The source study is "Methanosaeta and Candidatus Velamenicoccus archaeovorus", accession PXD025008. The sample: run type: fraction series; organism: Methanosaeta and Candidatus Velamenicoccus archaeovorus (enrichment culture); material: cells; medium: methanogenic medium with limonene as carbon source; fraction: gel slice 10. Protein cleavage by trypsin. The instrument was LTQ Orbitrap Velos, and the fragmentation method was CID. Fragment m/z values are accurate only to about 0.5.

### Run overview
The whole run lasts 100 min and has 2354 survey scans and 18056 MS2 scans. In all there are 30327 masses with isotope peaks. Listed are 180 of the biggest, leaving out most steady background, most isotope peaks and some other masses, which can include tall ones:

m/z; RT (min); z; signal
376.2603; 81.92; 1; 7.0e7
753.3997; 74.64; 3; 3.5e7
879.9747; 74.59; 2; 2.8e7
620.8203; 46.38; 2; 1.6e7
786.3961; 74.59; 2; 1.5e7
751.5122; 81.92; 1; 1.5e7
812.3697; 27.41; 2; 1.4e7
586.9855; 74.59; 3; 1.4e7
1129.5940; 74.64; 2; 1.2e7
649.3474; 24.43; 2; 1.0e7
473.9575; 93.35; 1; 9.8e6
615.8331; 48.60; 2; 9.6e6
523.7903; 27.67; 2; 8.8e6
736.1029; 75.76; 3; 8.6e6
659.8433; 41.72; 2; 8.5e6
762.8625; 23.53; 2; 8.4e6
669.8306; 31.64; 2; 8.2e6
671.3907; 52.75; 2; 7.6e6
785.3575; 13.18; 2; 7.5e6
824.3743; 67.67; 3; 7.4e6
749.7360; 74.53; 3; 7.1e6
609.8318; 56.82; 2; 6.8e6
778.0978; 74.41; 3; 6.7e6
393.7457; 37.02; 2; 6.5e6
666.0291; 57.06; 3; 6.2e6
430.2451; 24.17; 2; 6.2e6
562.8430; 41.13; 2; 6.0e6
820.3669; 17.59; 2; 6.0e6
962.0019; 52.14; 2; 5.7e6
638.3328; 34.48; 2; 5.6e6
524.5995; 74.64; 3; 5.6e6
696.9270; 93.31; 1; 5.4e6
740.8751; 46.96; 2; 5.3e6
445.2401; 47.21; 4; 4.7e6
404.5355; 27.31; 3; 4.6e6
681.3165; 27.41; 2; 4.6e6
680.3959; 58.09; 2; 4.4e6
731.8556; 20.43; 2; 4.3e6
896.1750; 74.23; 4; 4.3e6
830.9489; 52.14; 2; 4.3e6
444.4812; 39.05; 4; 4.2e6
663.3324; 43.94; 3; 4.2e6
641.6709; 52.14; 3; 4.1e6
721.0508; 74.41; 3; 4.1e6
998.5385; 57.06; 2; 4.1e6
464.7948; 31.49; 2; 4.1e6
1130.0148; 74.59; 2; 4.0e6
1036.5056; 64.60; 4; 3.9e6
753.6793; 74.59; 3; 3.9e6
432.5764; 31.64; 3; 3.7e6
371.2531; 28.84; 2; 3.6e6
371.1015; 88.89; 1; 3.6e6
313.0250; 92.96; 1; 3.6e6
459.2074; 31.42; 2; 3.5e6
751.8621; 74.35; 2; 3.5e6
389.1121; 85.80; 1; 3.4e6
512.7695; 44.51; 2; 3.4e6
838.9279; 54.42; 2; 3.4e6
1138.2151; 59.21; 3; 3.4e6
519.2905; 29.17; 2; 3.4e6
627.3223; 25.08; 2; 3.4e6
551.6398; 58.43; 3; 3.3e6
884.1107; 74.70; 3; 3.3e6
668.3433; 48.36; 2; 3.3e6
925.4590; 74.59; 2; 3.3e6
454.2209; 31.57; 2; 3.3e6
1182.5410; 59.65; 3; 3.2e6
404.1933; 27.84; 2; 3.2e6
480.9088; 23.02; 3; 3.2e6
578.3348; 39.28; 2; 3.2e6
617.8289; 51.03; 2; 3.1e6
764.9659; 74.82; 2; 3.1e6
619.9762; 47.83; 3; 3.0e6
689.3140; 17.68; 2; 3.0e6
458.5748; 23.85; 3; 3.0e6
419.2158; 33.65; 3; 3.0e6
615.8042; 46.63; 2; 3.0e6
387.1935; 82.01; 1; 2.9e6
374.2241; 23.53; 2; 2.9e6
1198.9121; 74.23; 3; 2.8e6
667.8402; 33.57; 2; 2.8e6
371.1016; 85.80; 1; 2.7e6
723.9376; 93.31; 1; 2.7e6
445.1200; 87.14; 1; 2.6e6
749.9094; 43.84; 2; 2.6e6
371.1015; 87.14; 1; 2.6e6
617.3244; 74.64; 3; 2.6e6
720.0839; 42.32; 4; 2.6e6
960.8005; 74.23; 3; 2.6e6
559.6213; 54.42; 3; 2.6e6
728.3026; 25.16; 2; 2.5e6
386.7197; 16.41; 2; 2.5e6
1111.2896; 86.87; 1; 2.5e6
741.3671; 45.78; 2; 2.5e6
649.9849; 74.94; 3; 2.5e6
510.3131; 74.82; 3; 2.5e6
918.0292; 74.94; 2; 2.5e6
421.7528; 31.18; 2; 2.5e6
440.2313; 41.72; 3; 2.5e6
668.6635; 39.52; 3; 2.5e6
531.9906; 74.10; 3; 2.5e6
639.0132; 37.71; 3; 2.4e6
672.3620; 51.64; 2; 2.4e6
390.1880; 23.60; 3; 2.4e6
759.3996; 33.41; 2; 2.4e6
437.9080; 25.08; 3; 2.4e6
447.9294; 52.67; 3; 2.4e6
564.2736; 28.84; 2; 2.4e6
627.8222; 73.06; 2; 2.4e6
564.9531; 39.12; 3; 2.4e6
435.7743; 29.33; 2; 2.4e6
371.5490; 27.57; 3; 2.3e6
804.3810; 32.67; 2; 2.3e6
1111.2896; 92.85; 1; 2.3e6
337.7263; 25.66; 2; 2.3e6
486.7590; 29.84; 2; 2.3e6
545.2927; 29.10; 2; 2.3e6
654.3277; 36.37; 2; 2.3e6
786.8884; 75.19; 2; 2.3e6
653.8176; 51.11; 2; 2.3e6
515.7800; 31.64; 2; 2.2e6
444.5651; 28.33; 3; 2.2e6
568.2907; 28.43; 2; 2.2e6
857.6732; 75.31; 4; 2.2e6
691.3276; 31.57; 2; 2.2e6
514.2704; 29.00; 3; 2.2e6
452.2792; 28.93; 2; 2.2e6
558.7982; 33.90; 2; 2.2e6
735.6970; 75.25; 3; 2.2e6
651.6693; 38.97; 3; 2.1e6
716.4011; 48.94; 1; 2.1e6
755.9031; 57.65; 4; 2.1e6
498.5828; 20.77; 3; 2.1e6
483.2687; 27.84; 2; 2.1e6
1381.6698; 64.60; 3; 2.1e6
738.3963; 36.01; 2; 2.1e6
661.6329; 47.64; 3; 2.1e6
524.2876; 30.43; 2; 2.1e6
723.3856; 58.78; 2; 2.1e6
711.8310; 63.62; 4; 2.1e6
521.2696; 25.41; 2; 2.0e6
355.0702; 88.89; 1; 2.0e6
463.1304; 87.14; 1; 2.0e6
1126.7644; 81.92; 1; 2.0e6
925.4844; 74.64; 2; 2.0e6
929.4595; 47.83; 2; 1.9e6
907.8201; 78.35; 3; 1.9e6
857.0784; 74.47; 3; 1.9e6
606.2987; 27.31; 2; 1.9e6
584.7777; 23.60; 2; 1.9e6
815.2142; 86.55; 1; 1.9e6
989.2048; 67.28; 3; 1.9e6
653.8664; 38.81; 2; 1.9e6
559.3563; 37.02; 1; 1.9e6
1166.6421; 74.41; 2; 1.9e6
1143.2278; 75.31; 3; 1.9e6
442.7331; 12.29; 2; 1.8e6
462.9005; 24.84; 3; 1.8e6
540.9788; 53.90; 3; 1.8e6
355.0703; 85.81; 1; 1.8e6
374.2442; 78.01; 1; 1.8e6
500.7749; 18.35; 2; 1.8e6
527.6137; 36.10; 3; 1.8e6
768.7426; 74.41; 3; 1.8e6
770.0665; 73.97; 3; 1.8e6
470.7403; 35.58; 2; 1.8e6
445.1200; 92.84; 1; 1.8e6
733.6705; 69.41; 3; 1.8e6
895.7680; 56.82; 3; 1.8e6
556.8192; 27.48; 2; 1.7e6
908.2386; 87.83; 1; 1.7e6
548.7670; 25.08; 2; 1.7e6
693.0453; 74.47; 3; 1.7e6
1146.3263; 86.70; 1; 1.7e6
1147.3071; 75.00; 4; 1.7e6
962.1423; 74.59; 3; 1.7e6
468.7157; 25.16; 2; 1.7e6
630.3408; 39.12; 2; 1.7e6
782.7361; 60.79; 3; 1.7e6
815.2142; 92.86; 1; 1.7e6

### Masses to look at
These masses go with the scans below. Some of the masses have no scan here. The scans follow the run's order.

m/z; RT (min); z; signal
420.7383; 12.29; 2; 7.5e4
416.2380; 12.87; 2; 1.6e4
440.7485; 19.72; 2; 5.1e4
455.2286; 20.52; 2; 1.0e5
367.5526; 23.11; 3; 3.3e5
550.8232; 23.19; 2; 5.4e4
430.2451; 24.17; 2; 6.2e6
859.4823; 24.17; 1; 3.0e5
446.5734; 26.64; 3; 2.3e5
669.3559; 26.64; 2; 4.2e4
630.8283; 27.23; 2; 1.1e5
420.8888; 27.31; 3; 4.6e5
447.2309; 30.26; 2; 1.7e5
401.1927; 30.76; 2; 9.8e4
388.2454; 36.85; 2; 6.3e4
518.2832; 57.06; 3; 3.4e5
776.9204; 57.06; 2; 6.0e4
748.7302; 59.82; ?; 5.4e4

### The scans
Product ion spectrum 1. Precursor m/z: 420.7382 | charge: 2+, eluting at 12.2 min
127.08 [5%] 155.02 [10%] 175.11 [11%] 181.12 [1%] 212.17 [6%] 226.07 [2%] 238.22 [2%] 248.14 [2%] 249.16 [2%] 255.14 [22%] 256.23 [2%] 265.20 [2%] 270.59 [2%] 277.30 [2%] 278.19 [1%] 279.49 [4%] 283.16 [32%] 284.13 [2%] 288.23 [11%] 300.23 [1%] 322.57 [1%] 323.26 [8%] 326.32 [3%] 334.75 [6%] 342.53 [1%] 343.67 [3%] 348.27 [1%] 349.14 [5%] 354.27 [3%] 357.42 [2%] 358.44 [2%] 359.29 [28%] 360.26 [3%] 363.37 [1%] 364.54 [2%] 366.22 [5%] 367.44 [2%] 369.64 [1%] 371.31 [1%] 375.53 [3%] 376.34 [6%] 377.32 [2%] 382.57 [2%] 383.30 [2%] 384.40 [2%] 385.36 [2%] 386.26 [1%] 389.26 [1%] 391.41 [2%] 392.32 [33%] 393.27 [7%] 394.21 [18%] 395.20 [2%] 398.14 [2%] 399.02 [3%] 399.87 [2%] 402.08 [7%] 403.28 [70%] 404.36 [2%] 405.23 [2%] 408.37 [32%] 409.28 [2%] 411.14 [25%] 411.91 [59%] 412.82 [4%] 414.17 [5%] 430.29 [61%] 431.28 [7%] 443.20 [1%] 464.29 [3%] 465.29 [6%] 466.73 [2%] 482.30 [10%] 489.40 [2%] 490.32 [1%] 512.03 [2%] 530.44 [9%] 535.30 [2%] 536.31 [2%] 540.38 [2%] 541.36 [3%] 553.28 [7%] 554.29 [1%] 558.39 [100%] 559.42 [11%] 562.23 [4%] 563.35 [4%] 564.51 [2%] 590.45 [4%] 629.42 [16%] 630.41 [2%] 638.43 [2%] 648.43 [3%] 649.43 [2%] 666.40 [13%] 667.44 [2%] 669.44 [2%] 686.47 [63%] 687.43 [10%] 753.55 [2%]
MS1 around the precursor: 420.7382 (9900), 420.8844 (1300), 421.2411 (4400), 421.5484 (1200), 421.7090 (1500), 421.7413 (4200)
ID: GPGAQAAIR (99%)
Peak labels:
558.39 → y(5)
686.47 → y(7)
430.29 → y(4)
411.91 → parent-H2O++
392.32 → y(8)++
283.16 → b(4)
359.29 → y(3)
411.14 → b(5)
255.14 → a(4)
394.21 → b(5)-NH3
629.42 → y(6)
666.40 → b(8)
559.42 → y(5) 13C
175.11 → y(1)
288.23 → y(2)
687.43 → y(7) 13C
155.02 → b(2)
482.30 → b(6)
431.28 → y(4) 13C
553.28 → b(7)
212.17 → b(3)
465.29 → b(6)-NH3
127.08 → a(2)
541.36 → y(5)-NH3
464.29 → b(6)-H2O
360.26 → y(3) 13C
648.43 → b(8)-H2O
535.30 → b(7)-H2O
667.44 → b(8) 13C
630.41 → y(6) 13C
395.20 → b(5)-NH3 13C
554.29 → b(7) 13C

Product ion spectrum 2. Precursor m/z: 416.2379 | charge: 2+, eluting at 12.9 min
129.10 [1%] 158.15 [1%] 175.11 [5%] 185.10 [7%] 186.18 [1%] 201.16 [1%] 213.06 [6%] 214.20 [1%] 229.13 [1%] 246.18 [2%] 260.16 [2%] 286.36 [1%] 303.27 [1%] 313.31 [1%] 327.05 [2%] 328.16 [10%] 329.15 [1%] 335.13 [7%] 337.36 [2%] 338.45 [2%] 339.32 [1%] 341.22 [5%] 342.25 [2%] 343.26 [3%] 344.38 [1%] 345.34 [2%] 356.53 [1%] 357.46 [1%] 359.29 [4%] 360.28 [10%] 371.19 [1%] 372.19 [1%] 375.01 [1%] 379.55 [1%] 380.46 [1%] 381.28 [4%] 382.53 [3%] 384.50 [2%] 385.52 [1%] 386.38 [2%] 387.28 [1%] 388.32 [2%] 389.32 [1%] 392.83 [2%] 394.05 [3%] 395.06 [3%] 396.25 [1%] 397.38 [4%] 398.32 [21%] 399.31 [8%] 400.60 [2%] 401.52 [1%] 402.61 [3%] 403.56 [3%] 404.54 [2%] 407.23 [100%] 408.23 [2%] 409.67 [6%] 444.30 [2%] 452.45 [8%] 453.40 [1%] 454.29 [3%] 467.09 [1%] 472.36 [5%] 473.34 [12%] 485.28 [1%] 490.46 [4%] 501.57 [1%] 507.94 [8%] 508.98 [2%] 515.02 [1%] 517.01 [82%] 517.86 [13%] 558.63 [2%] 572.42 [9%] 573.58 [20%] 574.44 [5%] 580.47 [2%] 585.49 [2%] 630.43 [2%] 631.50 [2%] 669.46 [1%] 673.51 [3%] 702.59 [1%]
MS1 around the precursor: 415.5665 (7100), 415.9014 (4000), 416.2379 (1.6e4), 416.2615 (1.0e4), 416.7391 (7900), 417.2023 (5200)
ID: TGTVIGQR (85%) / none of these (15%)
Peak labels:
407.23 → parent-H2O++
473.34 → y(4)
360.28 → y(3)
572.42 → y(5)
472.36 → b(5)
175.11 → y(1)
341.22 → b(4)-H2O
359.29 → b(4)
343.26 → y(3)-NH3
673.51 → y(6)
454.29 → b(5)-H2O
260.16 → b(3)

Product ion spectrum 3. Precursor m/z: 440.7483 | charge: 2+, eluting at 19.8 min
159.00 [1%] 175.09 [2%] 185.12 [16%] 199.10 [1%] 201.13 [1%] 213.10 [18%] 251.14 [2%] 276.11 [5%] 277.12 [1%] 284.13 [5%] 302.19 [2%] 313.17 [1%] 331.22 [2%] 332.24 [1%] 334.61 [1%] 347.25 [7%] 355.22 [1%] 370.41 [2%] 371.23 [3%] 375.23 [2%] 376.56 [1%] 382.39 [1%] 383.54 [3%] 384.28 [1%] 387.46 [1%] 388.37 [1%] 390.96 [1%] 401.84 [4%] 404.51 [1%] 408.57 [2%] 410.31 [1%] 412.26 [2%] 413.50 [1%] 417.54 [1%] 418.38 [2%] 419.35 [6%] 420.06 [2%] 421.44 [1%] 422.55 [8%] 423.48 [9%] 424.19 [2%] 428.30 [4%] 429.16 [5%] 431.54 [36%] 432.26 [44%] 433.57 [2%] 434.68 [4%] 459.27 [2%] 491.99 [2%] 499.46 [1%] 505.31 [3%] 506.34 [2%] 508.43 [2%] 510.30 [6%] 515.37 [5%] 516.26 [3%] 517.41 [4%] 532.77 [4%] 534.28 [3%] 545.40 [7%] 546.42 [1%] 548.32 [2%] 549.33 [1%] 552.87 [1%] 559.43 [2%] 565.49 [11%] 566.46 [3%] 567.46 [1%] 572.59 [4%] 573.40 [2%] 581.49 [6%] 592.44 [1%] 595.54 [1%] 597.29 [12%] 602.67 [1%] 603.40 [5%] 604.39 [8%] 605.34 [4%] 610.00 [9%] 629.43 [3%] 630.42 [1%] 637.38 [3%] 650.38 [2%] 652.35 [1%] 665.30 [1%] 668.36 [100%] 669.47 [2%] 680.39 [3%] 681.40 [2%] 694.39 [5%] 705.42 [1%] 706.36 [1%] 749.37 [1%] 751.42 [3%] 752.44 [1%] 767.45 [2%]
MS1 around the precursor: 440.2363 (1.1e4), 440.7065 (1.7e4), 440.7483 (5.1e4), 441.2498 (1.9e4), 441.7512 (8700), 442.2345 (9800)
ID: LVASYATR (99%)
Peak labels:
668.36 → y(6)
431.54 → parent-H2O++
213.10 → b(2)
185.12 → a(2)
597.29 → y(5)
347.25 → y(3)
510.30 → y(4)
276.11 → y(2)
284.13 → b(3)
605.34 → b(6)
371.23 → b(4)
534.28 → b(5)
650.38 → y(6)-H2O
767.45 → y(7)
669.47 → y(6) 13C

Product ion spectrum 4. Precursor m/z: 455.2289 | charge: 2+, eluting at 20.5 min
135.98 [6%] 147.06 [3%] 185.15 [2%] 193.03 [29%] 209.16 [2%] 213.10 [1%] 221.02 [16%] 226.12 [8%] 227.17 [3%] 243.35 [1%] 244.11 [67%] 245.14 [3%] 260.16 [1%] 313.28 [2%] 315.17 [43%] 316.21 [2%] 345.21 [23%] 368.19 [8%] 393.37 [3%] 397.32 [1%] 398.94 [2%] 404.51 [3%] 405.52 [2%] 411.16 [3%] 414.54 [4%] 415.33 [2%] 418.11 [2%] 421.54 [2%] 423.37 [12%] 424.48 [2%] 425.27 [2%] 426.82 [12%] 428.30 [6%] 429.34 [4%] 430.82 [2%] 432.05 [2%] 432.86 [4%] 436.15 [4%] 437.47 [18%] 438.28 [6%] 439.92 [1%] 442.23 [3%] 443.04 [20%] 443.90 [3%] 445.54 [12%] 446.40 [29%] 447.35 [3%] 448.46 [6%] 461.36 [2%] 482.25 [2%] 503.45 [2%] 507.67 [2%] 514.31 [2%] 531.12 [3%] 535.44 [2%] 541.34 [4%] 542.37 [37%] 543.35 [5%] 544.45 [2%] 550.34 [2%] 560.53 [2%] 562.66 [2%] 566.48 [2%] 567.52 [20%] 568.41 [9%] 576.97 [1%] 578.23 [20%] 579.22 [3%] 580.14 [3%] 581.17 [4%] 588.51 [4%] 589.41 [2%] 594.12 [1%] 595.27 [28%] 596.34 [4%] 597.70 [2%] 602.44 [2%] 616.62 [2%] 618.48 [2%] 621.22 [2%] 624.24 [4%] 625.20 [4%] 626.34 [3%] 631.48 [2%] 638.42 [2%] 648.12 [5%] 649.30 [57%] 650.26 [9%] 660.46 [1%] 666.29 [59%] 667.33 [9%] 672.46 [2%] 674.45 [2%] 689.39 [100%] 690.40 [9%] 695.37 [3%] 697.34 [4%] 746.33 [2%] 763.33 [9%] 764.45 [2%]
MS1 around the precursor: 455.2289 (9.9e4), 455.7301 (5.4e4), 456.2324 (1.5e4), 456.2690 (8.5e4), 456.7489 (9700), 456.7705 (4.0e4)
ID: GYM[Oxidation]NLAPK (99%)
Peak labels:
689.39 → y(6)
244.11 → y(2)
666.29 → b(6)
649.30 → b(6)-NH3
315.17 → y(3)
542.37 → y(5)
193.03 → a(2)
446.40 → parent-H2O++
595.27 → b(5)
345.21 → y(6)++
578.23 → b(5)-NH3
221.02 → b(2)
426.82 → y(7)++
650.26 → b(6)-NH3 13C
690.40 → y(6) 13C
763.33 → b(7)
667.33 → b(6) 13C
226.12 → y(2)-H2O
368.19 → b(3)
428.30 → y(4)
135.98 → immonium Y
543.35 → y(5) 13C
596.34 → b(5) 13C
579.22 → b(5)-NH3 13C
147.06 → y(1)
746.33 → b(7)-NH3
764.45 → b(7) 13C

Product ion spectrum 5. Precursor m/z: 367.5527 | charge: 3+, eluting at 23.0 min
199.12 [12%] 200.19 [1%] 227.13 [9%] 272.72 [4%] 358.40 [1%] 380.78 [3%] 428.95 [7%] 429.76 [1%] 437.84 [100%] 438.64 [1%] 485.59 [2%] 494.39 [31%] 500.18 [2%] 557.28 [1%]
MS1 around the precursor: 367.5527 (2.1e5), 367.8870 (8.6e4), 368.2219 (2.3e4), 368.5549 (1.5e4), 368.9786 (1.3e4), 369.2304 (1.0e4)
ID: ILNTDLAGKR (90%)
Peak labels:
437.84 → y(8)++
494.39 → y(9)++
199.12 → a(2)
227.13 → b(2)
428.95 → y(8)-H2O++
272.72 → y(5)++
380.78 → y(7)++
557.28 → b(5)

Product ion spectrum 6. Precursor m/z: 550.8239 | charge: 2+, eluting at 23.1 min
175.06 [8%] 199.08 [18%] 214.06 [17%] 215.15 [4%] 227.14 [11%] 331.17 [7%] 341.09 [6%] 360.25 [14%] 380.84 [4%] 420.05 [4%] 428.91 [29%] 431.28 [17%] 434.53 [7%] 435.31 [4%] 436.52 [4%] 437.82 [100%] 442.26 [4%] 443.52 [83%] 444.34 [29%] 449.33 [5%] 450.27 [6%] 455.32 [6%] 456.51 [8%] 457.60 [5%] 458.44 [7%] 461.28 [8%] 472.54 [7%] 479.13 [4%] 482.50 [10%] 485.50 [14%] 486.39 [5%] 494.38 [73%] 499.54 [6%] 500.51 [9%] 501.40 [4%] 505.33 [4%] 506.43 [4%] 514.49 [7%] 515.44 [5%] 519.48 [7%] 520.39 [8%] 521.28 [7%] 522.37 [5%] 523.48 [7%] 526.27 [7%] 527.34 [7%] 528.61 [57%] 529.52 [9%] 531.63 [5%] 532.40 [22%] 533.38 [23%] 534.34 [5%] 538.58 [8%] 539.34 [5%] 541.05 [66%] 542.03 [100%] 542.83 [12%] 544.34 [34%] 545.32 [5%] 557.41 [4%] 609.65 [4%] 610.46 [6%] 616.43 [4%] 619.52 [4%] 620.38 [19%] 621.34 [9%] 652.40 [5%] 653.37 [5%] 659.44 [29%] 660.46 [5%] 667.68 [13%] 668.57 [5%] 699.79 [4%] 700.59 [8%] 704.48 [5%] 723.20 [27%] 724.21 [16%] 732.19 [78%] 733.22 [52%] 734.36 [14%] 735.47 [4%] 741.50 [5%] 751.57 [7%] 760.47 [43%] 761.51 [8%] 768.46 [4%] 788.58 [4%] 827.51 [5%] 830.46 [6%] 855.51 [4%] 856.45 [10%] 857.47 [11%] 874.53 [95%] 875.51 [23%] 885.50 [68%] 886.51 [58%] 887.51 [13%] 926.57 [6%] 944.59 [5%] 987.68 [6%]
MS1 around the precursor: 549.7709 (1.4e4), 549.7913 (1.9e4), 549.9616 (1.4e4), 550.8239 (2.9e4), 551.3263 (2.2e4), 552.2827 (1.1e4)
The same neutral mass as scan 5, at another charge and at about the same time. The peaks in common include that scan's b(2), b(5), y(8)++ and y(9)++.
ID: ILNTDLAGKR (99%)
Peak labels:
437.82 → y(8)++
542.03 → parent-H2O++
874.53 → y(8)
494.38 → y(9)++
760.47 → y(7)
544.34 → y(5)
428.91 → y(8)-H2O++
659.44 → y(6)
875.51 → y(8) 13C
199.08 → a(2)
431.28 → y(4)
360.25 → y(3)
485.50 → y(9)-H2O++
227.14 → b(2)
857.47 → y(8)-NH3
856.45 → y(8)-H2O
761.51 → y(7) 13C
175.06 → y(1)
527.34 → y(5)-NH3
926.57 → b(9)
987.68 → y(9)
660.46 → y(6) 13C
652.40 → b(6)-H2O
741.50 → b(7)
545.32 → y(5) 13C
557.41 → b(5)
442.26 → b(4)

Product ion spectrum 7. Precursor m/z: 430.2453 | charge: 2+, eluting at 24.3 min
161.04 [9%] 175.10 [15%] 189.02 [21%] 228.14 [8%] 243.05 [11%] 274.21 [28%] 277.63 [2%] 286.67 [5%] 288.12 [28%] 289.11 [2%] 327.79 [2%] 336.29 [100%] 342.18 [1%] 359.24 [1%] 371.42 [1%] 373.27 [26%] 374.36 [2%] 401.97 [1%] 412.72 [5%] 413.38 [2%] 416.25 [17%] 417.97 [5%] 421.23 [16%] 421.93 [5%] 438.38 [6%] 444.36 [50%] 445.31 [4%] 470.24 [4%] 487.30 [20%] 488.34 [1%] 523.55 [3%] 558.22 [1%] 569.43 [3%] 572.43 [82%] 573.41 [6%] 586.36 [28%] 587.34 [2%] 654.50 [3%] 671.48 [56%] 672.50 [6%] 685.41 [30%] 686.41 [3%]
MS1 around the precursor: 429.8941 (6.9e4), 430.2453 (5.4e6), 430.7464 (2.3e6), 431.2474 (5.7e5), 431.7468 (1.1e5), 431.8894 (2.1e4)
ID: GMVQAVVR (99%)
Peak labels:
336.29 → y(6)++
572.43 → y(5)
671.48 → y(6)
444.36 → y(4)
685.41 → b(7)
288.12 → b(3)
586.36 → b(6)
274.21 → y(2)
373.27 → y(3)
189.02 → b(2)
487.30 → b(5)
416.25 → b(4)
421.23 → parent-H2O++
175.10 → y(1)
161.04 → a(2)
672.50 → y(6) 13C
573.41 → y(5) 13C
286.67 → y(5)++
445.31 → y(4) 13C
470.24 → b(5)-NH3
686.41 → b(7) 13C
654.50 → y(6)-NH3
569.43 → b(6)-NH3
374.36 → y(3) 13C
587.34 → b(6) 13C
488.34 → b(5) 13C

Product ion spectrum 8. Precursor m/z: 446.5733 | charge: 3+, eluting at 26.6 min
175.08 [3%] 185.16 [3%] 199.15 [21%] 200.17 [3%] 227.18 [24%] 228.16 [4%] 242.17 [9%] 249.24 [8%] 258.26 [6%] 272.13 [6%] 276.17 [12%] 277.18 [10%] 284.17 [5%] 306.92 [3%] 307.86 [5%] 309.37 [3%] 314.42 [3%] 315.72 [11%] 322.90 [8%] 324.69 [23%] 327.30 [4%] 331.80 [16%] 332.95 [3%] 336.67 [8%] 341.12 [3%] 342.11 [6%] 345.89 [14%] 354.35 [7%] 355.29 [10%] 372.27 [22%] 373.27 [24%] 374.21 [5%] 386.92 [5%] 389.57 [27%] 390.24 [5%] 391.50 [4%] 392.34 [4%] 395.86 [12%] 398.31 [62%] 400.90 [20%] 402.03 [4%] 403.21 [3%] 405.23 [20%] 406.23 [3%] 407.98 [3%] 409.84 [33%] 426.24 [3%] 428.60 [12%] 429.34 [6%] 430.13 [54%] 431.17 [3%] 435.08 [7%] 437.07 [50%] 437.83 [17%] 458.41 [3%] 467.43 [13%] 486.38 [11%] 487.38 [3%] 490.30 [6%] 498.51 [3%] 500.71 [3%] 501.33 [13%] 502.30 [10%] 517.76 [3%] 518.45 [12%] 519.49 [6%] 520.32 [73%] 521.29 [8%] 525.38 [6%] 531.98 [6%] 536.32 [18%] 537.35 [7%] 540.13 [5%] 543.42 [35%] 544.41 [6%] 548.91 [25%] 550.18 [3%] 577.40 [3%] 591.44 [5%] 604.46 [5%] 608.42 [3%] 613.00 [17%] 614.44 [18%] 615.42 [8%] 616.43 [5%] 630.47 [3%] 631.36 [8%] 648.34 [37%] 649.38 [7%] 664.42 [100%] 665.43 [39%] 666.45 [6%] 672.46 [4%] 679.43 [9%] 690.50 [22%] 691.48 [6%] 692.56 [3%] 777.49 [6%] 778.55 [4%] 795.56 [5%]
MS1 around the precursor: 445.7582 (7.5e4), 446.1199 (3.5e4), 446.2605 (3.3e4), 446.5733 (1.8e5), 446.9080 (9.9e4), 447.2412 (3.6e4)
ID: LKTTVFQDETR (99%)
Peak labels:
520.32 → y(4)
398.31 → y(6)++
648.34 → y(5)
543.42 → b(5)
409.84 → b(7)++
548.91 → y(9)++
324.69 → y(5)++
690.50 → b(6)
400.90 → b(7)-H2O++
405.23 → y(3)
613.00 → y(10)++
345.89 → b(6)++
467.43 → b(8)++
276.17 → y(2)
315.72 → y(5)-H2O++
242.17 → b(2)
521.29 → y(4) 13C
649.38 → y(5) 13C
544.41 → b(5) 13C
691.48 → b(6) 13C
258.26 → y(2)-H2O
175.08 → y(1)
406.23 → y(3) 13C

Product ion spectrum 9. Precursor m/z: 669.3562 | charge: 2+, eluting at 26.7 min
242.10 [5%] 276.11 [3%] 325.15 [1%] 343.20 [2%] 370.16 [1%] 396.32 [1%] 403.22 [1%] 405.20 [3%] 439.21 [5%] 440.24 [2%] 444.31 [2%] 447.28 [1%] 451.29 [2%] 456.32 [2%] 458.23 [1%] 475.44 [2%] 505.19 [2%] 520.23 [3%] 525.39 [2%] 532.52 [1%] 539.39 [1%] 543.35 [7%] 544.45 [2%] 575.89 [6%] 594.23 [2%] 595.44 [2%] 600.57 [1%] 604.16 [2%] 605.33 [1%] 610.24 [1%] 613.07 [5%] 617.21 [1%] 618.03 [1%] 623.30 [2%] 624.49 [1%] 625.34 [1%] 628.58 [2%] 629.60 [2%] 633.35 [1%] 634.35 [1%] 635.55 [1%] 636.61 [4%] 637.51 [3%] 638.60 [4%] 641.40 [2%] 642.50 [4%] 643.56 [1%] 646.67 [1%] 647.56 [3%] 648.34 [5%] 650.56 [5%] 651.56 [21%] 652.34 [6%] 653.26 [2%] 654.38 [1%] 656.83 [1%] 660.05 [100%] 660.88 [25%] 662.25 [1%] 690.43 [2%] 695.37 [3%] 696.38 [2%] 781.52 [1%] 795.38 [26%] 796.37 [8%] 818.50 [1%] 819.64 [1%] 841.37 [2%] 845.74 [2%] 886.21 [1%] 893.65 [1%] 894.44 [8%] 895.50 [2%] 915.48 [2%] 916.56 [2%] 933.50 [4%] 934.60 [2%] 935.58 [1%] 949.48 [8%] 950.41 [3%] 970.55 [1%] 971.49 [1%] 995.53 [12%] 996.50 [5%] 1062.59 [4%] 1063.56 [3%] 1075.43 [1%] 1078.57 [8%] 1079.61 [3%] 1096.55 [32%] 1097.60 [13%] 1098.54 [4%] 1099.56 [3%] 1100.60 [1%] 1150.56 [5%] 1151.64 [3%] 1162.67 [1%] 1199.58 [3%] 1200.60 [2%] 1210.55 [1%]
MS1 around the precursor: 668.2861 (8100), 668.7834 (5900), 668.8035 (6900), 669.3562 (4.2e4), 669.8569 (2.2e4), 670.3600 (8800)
The same neutral mass as scan 8, at another charge and at about the same time. The peaks in common include scan 8's b(2), b(5), b(6), y(2), y(3), y(4) and y(5).
ID: LKTTVFQDETR (99%)
Peak labels:
660.05 → parent-H2O++
1096.55 → y(9)
795.38 → y(6)
1097.60 → y(9) 13C
995.53 → y(8)
796.37 → y(6) 13C
1078.57 → y(9)-H2O
894.44 → y(7)
543.35 → b(5)
648.34 → y(5)
242.10 → b(2)
996.50 → y(8) 13C
1062.59 → b(9)
933.50 → b(8)
405.20 → y(3)
1063.56 → b(9) 13C
520.23 → y(4)
276.11 → y(2)
525.39 → b(5)-H2O
690.43 → b(6)
895.50 → y(7) 13C
916.56 → b(8)-NH3
934.60 → b(8) 13C
544.45 → b(5) 13C

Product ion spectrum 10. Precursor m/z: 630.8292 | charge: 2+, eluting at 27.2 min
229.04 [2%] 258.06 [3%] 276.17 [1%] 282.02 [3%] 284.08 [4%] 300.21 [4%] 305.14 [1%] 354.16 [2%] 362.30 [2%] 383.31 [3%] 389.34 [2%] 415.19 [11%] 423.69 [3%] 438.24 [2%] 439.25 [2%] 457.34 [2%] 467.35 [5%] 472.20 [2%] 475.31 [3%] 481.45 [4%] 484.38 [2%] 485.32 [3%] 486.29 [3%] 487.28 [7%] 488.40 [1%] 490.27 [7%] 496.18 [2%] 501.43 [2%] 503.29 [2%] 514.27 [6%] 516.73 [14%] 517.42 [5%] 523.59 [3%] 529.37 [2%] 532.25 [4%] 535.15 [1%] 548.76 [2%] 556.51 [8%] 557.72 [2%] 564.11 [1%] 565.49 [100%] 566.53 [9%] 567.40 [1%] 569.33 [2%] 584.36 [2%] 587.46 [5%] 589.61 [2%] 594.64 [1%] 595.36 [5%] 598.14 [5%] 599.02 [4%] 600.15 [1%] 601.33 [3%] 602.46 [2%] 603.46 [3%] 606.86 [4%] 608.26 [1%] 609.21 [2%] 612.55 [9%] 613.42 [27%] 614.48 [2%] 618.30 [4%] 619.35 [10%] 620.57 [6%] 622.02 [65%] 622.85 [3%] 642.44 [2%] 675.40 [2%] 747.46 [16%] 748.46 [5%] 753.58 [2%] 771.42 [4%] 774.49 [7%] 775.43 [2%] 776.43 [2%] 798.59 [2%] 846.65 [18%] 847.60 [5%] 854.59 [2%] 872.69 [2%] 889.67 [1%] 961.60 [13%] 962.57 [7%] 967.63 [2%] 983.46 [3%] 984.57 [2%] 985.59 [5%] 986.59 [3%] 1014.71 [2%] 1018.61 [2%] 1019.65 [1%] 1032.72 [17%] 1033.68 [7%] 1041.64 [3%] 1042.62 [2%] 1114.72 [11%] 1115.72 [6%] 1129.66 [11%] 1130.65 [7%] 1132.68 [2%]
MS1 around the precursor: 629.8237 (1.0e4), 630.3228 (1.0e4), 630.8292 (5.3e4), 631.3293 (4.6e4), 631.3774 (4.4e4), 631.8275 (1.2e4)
ID: MPADVKETLEK (99%)
Peak labels:
565.49 → y(10)++
622.02 → parent-H2O++
846.65 → y(7)
1032.72 → y(9)
747.46 → y(6)
516.73 → y(9)++
961.60 → y(8)
415.19 → b(4)
1129.66 → y(10)
1114.72 → b(10)
619.35 → y(5)
962.57 → y(8) 13C
1033.68 → y(9) 13C
1130.65 → y(10) 13C
490.27 → y(4)
1115.72 → b(10) 13C
514.27 → b(5)
748.46 → y(6) 13C
985.59 → b(9)
847.60 → y(7) 13C
771.42 → b(7)
300.21 → b(3)
486.29 → a(5)
601.33 → y(5)-H2O
986.59 → b(9) 13C

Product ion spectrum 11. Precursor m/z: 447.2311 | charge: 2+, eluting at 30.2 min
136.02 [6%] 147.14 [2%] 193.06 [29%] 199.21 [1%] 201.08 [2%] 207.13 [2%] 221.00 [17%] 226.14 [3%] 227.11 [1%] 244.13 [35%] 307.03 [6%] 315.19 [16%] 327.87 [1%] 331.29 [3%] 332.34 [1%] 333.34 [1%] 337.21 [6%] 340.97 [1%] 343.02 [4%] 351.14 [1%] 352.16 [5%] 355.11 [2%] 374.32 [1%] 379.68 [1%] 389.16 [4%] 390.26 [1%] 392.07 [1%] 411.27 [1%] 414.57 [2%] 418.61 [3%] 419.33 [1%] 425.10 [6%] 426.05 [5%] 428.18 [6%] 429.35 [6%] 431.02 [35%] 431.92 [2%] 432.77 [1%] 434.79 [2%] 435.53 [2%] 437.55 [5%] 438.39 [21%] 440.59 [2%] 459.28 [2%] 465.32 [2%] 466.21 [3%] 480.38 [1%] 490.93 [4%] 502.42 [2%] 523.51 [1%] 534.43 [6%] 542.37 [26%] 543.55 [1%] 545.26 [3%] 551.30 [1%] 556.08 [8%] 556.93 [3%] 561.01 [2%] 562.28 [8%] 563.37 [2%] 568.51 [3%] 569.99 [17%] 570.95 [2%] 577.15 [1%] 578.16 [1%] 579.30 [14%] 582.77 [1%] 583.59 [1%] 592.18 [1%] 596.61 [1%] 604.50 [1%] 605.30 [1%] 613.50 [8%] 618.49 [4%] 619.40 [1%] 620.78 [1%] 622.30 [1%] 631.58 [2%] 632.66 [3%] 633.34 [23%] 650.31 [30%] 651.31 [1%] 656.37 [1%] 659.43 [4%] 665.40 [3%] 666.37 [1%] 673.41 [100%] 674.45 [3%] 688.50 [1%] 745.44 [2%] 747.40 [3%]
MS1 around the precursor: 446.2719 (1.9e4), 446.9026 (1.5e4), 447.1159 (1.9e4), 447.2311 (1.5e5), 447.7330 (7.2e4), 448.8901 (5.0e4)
Compared with scan 4, this peptide measures about 16.00 Da lighter. Recurring here: scan 4's b(2), y(2), y(3) and y(5). Shifted by that mass: that scan's b(3) to 352.16, b(5) to 579.30, b(6) to 650.31, b(7) to 747.40, y(6) to 673.41.
ID: GYMNLAPK (99%)
Peak labels:
673.41 → y(6)
244.13 → y(2)
650.31 → b(6)
193.06 → a(2)
542.37 → y(5)
633.34 → b(6)-NH3
438.39 → parent-H2O++
221.00 → b(2)
315.19 → y(3)
579.30 → b(5)
562.28 → b(5)-NH3
337.21 → y(6)++
136.02 → immonium Y
352.16 → b(3)
747.40 → b(7)
226.14 → y(2)-H2O
674.45 → y(6) 13C
466.21 → b(4)
563.37 → b(5)-NH3 13C
543.55 → y(5) 13C
651.31 → b(6) 13C

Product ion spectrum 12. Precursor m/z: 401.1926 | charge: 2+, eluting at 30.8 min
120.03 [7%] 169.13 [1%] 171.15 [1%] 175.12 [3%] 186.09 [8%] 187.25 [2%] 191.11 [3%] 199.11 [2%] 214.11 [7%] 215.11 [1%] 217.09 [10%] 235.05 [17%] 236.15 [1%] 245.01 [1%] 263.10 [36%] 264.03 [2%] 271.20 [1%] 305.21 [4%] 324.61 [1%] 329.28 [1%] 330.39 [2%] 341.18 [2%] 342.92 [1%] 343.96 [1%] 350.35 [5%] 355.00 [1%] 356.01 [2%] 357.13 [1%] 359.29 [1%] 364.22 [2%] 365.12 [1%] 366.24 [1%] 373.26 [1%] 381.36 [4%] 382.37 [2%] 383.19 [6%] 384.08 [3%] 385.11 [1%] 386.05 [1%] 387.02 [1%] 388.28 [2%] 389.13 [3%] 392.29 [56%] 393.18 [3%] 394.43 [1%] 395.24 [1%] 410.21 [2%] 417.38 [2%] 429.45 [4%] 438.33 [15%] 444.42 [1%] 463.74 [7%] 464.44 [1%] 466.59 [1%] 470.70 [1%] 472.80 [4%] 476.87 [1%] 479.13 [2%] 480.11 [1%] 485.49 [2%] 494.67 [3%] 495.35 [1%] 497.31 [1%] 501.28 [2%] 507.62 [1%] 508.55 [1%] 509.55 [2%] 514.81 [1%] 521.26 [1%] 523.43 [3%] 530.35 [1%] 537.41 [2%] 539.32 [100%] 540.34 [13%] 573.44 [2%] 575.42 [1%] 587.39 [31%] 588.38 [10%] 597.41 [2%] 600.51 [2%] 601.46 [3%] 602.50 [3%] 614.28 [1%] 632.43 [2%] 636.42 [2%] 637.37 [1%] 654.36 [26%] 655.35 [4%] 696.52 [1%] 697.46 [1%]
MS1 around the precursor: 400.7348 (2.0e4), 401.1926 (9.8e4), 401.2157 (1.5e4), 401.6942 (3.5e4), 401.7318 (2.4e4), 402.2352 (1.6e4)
ID: FDFSGTK (99%)
Peak labels:
539.32 → y(5)
263.10 → b(2)
654.36 → y(6)
235.05 → a(2)
540.34 → y(5) 13C
655.35 → b(6)
305.21 → y(3)

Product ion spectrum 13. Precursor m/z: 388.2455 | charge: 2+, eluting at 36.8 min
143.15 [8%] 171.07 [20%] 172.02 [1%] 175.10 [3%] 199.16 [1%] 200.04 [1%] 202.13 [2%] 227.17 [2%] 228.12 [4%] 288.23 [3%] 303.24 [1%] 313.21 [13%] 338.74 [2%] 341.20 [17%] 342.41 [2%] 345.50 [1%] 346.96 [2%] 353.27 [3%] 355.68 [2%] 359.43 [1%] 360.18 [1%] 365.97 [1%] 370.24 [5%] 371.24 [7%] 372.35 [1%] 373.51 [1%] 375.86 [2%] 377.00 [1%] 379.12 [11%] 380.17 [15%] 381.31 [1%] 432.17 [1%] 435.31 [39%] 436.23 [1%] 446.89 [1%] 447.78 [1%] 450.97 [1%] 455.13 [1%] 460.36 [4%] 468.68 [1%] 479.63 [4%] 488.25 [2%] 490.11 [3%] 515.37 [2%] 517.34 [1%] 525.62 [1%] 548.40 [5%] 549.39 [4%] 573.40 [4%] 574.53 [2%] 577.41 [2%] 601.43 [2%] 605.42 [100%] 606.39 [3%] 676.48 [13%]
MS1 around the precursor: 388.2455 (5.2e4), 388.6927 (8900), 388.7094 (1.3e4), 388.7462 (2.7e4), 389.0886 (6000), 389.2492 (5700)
ID: VAGIFIR (99%)
Peak labels:
605.42 → y(5)
435.31 → y(3)
171.07 → b(2)
341.20 → b(4)
380.17 → parent-NH3++
313.21 → a(4)
676.48 → y(6)
379.12 → parent-H2O++
143.15 → a(2)
548.40 → y(4)
460.36 → a(5)
573.40 → a(6)
228.12 → b(3)
606.39 → y(5) 13C
288.23 → y(2)
175.10 → y(1)
488.25 → b(5)
601.43 → b(6)
436.23 → y(3) 13C

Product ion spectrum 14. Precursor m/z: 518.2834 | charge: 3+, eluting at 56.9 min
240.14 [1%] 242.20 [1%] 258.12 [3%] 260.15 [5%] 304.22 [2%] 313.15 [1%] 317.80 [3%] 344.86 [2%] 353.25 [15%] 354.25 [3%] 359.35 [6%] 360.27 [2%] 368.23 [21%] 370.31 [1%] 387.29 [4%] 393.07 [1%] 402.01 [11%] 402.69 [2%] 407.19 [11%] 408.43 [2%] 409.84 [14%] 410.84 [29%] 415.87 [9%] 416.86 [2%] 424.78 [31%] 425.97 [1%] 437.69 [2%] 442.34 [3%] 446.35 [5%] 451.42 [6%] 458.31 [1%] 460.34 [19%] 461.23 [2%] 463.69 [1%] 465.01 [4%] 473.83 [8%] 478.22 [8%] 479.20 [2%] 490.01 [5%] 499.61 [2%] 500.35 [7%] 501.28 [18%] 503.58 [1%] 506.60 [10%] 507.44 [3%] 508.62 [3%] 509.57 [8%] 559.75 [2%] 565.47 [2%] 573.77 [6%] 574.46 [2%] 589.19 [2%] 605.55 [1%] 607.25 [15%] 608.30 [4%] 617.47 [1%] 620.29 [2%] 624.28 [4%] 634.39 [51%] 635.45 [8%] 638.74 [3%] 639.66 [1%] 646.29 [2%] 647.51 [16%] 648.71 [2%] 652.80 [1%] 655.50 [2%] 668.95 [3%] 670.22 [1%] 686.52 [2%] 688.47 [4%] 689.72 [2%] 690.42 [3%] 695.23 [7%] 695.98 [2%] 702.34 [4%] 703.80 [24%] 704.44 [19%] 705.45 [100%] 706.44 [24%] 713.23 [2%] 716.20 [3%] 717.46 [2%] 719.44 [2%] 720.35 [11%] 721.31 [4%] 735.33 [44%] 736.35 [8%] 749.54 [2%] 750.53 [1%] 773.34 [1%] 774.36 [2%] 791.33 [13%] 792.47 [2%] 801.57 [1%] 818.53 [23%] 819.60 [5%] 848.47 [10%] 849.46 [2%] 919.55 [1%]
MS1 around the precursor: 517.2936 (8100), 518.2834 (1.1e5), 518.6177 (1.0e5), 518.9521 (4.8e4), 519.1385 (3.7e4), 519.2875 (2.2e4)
ID: KEGYEQIANIFIK (99%)
Peak labels:
705.45 → y(6)
634.39 → y(5)
735.33 → b(6)
424.78 → b(7)++
706.44 → y(6) 13C
703.80 → b(12)++ or y(12)-H2O++
818.53 → y(7)
368.23 → b(6)++
460.34 → b(8)++
647.51 → b(11)++
607.25 → b(5)
353.25 → y(6)++
409.84 → y(7)++
407.19 → y(3)
848.47 → b(7)
415.87 → b(7)-H2O++
736.35 → b(6) 13C
473.83 → y(8)++
635.45 → y(5) 13C
478.22 → b(4)
573.77 → b(10)++
260.15 → y(2)
819.60 → y(7) 13C
608.30 → b(5) 13C
258.12 → b(2)
849.46 → b(7) 13C
479.20 → b(4) 13C

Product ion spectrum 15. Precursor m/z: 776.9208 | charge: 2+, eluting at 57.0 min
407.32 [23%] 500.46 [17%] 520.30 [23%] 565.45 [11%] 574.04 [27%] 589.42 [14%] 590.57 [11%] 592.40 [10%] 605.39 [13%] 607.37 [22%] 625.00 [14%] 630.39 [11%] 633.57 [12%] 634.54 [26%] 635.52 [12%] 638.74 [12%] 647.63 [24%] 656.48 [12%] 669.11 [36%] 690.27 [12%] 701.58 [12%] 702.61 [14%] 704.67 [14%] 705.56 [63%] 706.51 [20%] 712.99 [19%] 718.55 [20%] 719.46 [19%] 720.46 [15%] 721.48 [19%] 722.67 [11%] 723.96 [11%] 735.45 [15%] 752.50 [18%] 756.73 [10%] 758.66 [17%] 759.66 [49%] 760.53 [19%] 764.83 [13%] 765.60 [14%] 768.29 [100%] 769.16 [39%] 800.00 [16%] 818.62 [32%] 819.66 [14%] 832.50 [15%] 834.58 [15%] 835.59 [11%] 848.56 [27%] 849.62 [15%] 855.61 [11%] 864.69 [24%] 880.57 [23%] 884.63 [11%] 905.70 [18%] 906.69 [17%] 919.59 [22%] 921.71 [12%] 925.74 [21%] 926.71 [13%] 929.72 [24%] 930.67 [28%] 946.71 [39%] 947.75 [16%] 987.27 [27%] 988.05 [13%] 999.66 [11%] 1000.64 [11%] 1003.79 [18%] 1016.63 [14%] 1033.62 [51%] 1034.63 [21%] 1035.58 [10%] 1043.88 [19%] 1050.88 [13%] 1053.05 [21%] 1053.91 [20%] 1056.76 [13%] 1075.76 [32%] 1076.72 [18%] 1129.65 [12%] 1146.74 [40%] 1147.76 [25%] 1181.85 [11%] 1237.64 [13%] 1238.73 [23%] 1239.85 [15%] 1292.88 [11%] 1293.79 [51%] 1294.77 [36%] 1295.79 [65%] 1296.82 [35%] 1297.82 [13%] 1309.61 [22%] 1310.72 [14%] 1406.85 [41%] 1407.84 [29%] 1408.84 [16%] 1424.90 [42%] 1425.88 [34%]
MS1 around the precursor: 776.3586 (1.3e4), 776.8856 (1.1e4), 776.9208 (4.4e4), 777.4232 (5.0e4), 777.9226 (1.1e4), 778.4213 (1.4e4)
The same neutral mass as scan 14, in a different charge state and at about the same time. The peaks in common include that scan's b(5), b(6), b(7), y(3), y(5), y(6) and y(7).
ID: KEGYEQIANIFIK (99%)
Peak labels:
768.29 → parent-H2O++
1295.79 → y(11)
705.56 → y(6)
1033.62 → b(9)
1293.79 → b(11)
1424.90 → y(12)
1406.85 → b(12)
1146.74 → b(10)
946.71 → y(8)
1294.77 → b(11) 13C
1296.82 → y(11) 13C
1425.88 → y(12) 13C
1075.76 → y(9)
818.62 → y(7)
848.56 → b(7)
634.54 → y(5)
1147.76 → b(10) 13C
929.72 → y(8)-NH3
1238.73 → y(10)
407.32 → y(3)
607.37 → b(5)
919.59 → b(8)
1034.63 → b(9) 13C
706.51 → y(6) 13C
712.99 → y(12)++
1076.72 → y(9) 13C
947.75 → y(8) 13C
735.45 → b(6)
1239.85 → y(10) 13C
849.62 → b(7) 13C
589.42 → b(5)-H2O
819.66 → y(7) 13C
1016.63 → b(9)-NH3
635.52 → y(5) 13C
1129.65 → b(10)-NH3

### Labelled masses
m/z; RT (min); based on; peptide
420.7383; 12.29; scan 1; GPGAQAAIR
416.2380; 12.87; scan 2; TGTVIGQR
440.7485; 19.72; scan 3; LVASYATR
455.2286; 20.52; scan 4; GYM[Oxidation]NLAPK
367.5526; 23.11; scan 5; ILNTDLAGKR
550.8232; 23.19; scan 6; ILNTDLAGKR
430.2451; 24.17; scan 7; GMVQAVVR
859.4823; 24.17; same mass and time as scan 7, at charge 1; GMVQAVVR
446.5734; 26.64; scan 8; LKTTVFQDETR
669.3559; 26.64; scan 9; LKTTVFQDETR
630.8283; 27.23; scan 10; MPADVKETLEK
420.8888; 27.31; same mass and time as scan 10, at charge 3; MPADVKETLEK
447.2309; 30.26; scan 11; GYMNLAPK
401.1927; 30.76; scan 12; FDFSGTK
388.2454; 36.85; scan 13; VAGIFIR
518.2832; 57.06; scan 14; KEGYEQIANIFIK
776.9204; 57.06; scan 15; KEGYEQIANIFIK
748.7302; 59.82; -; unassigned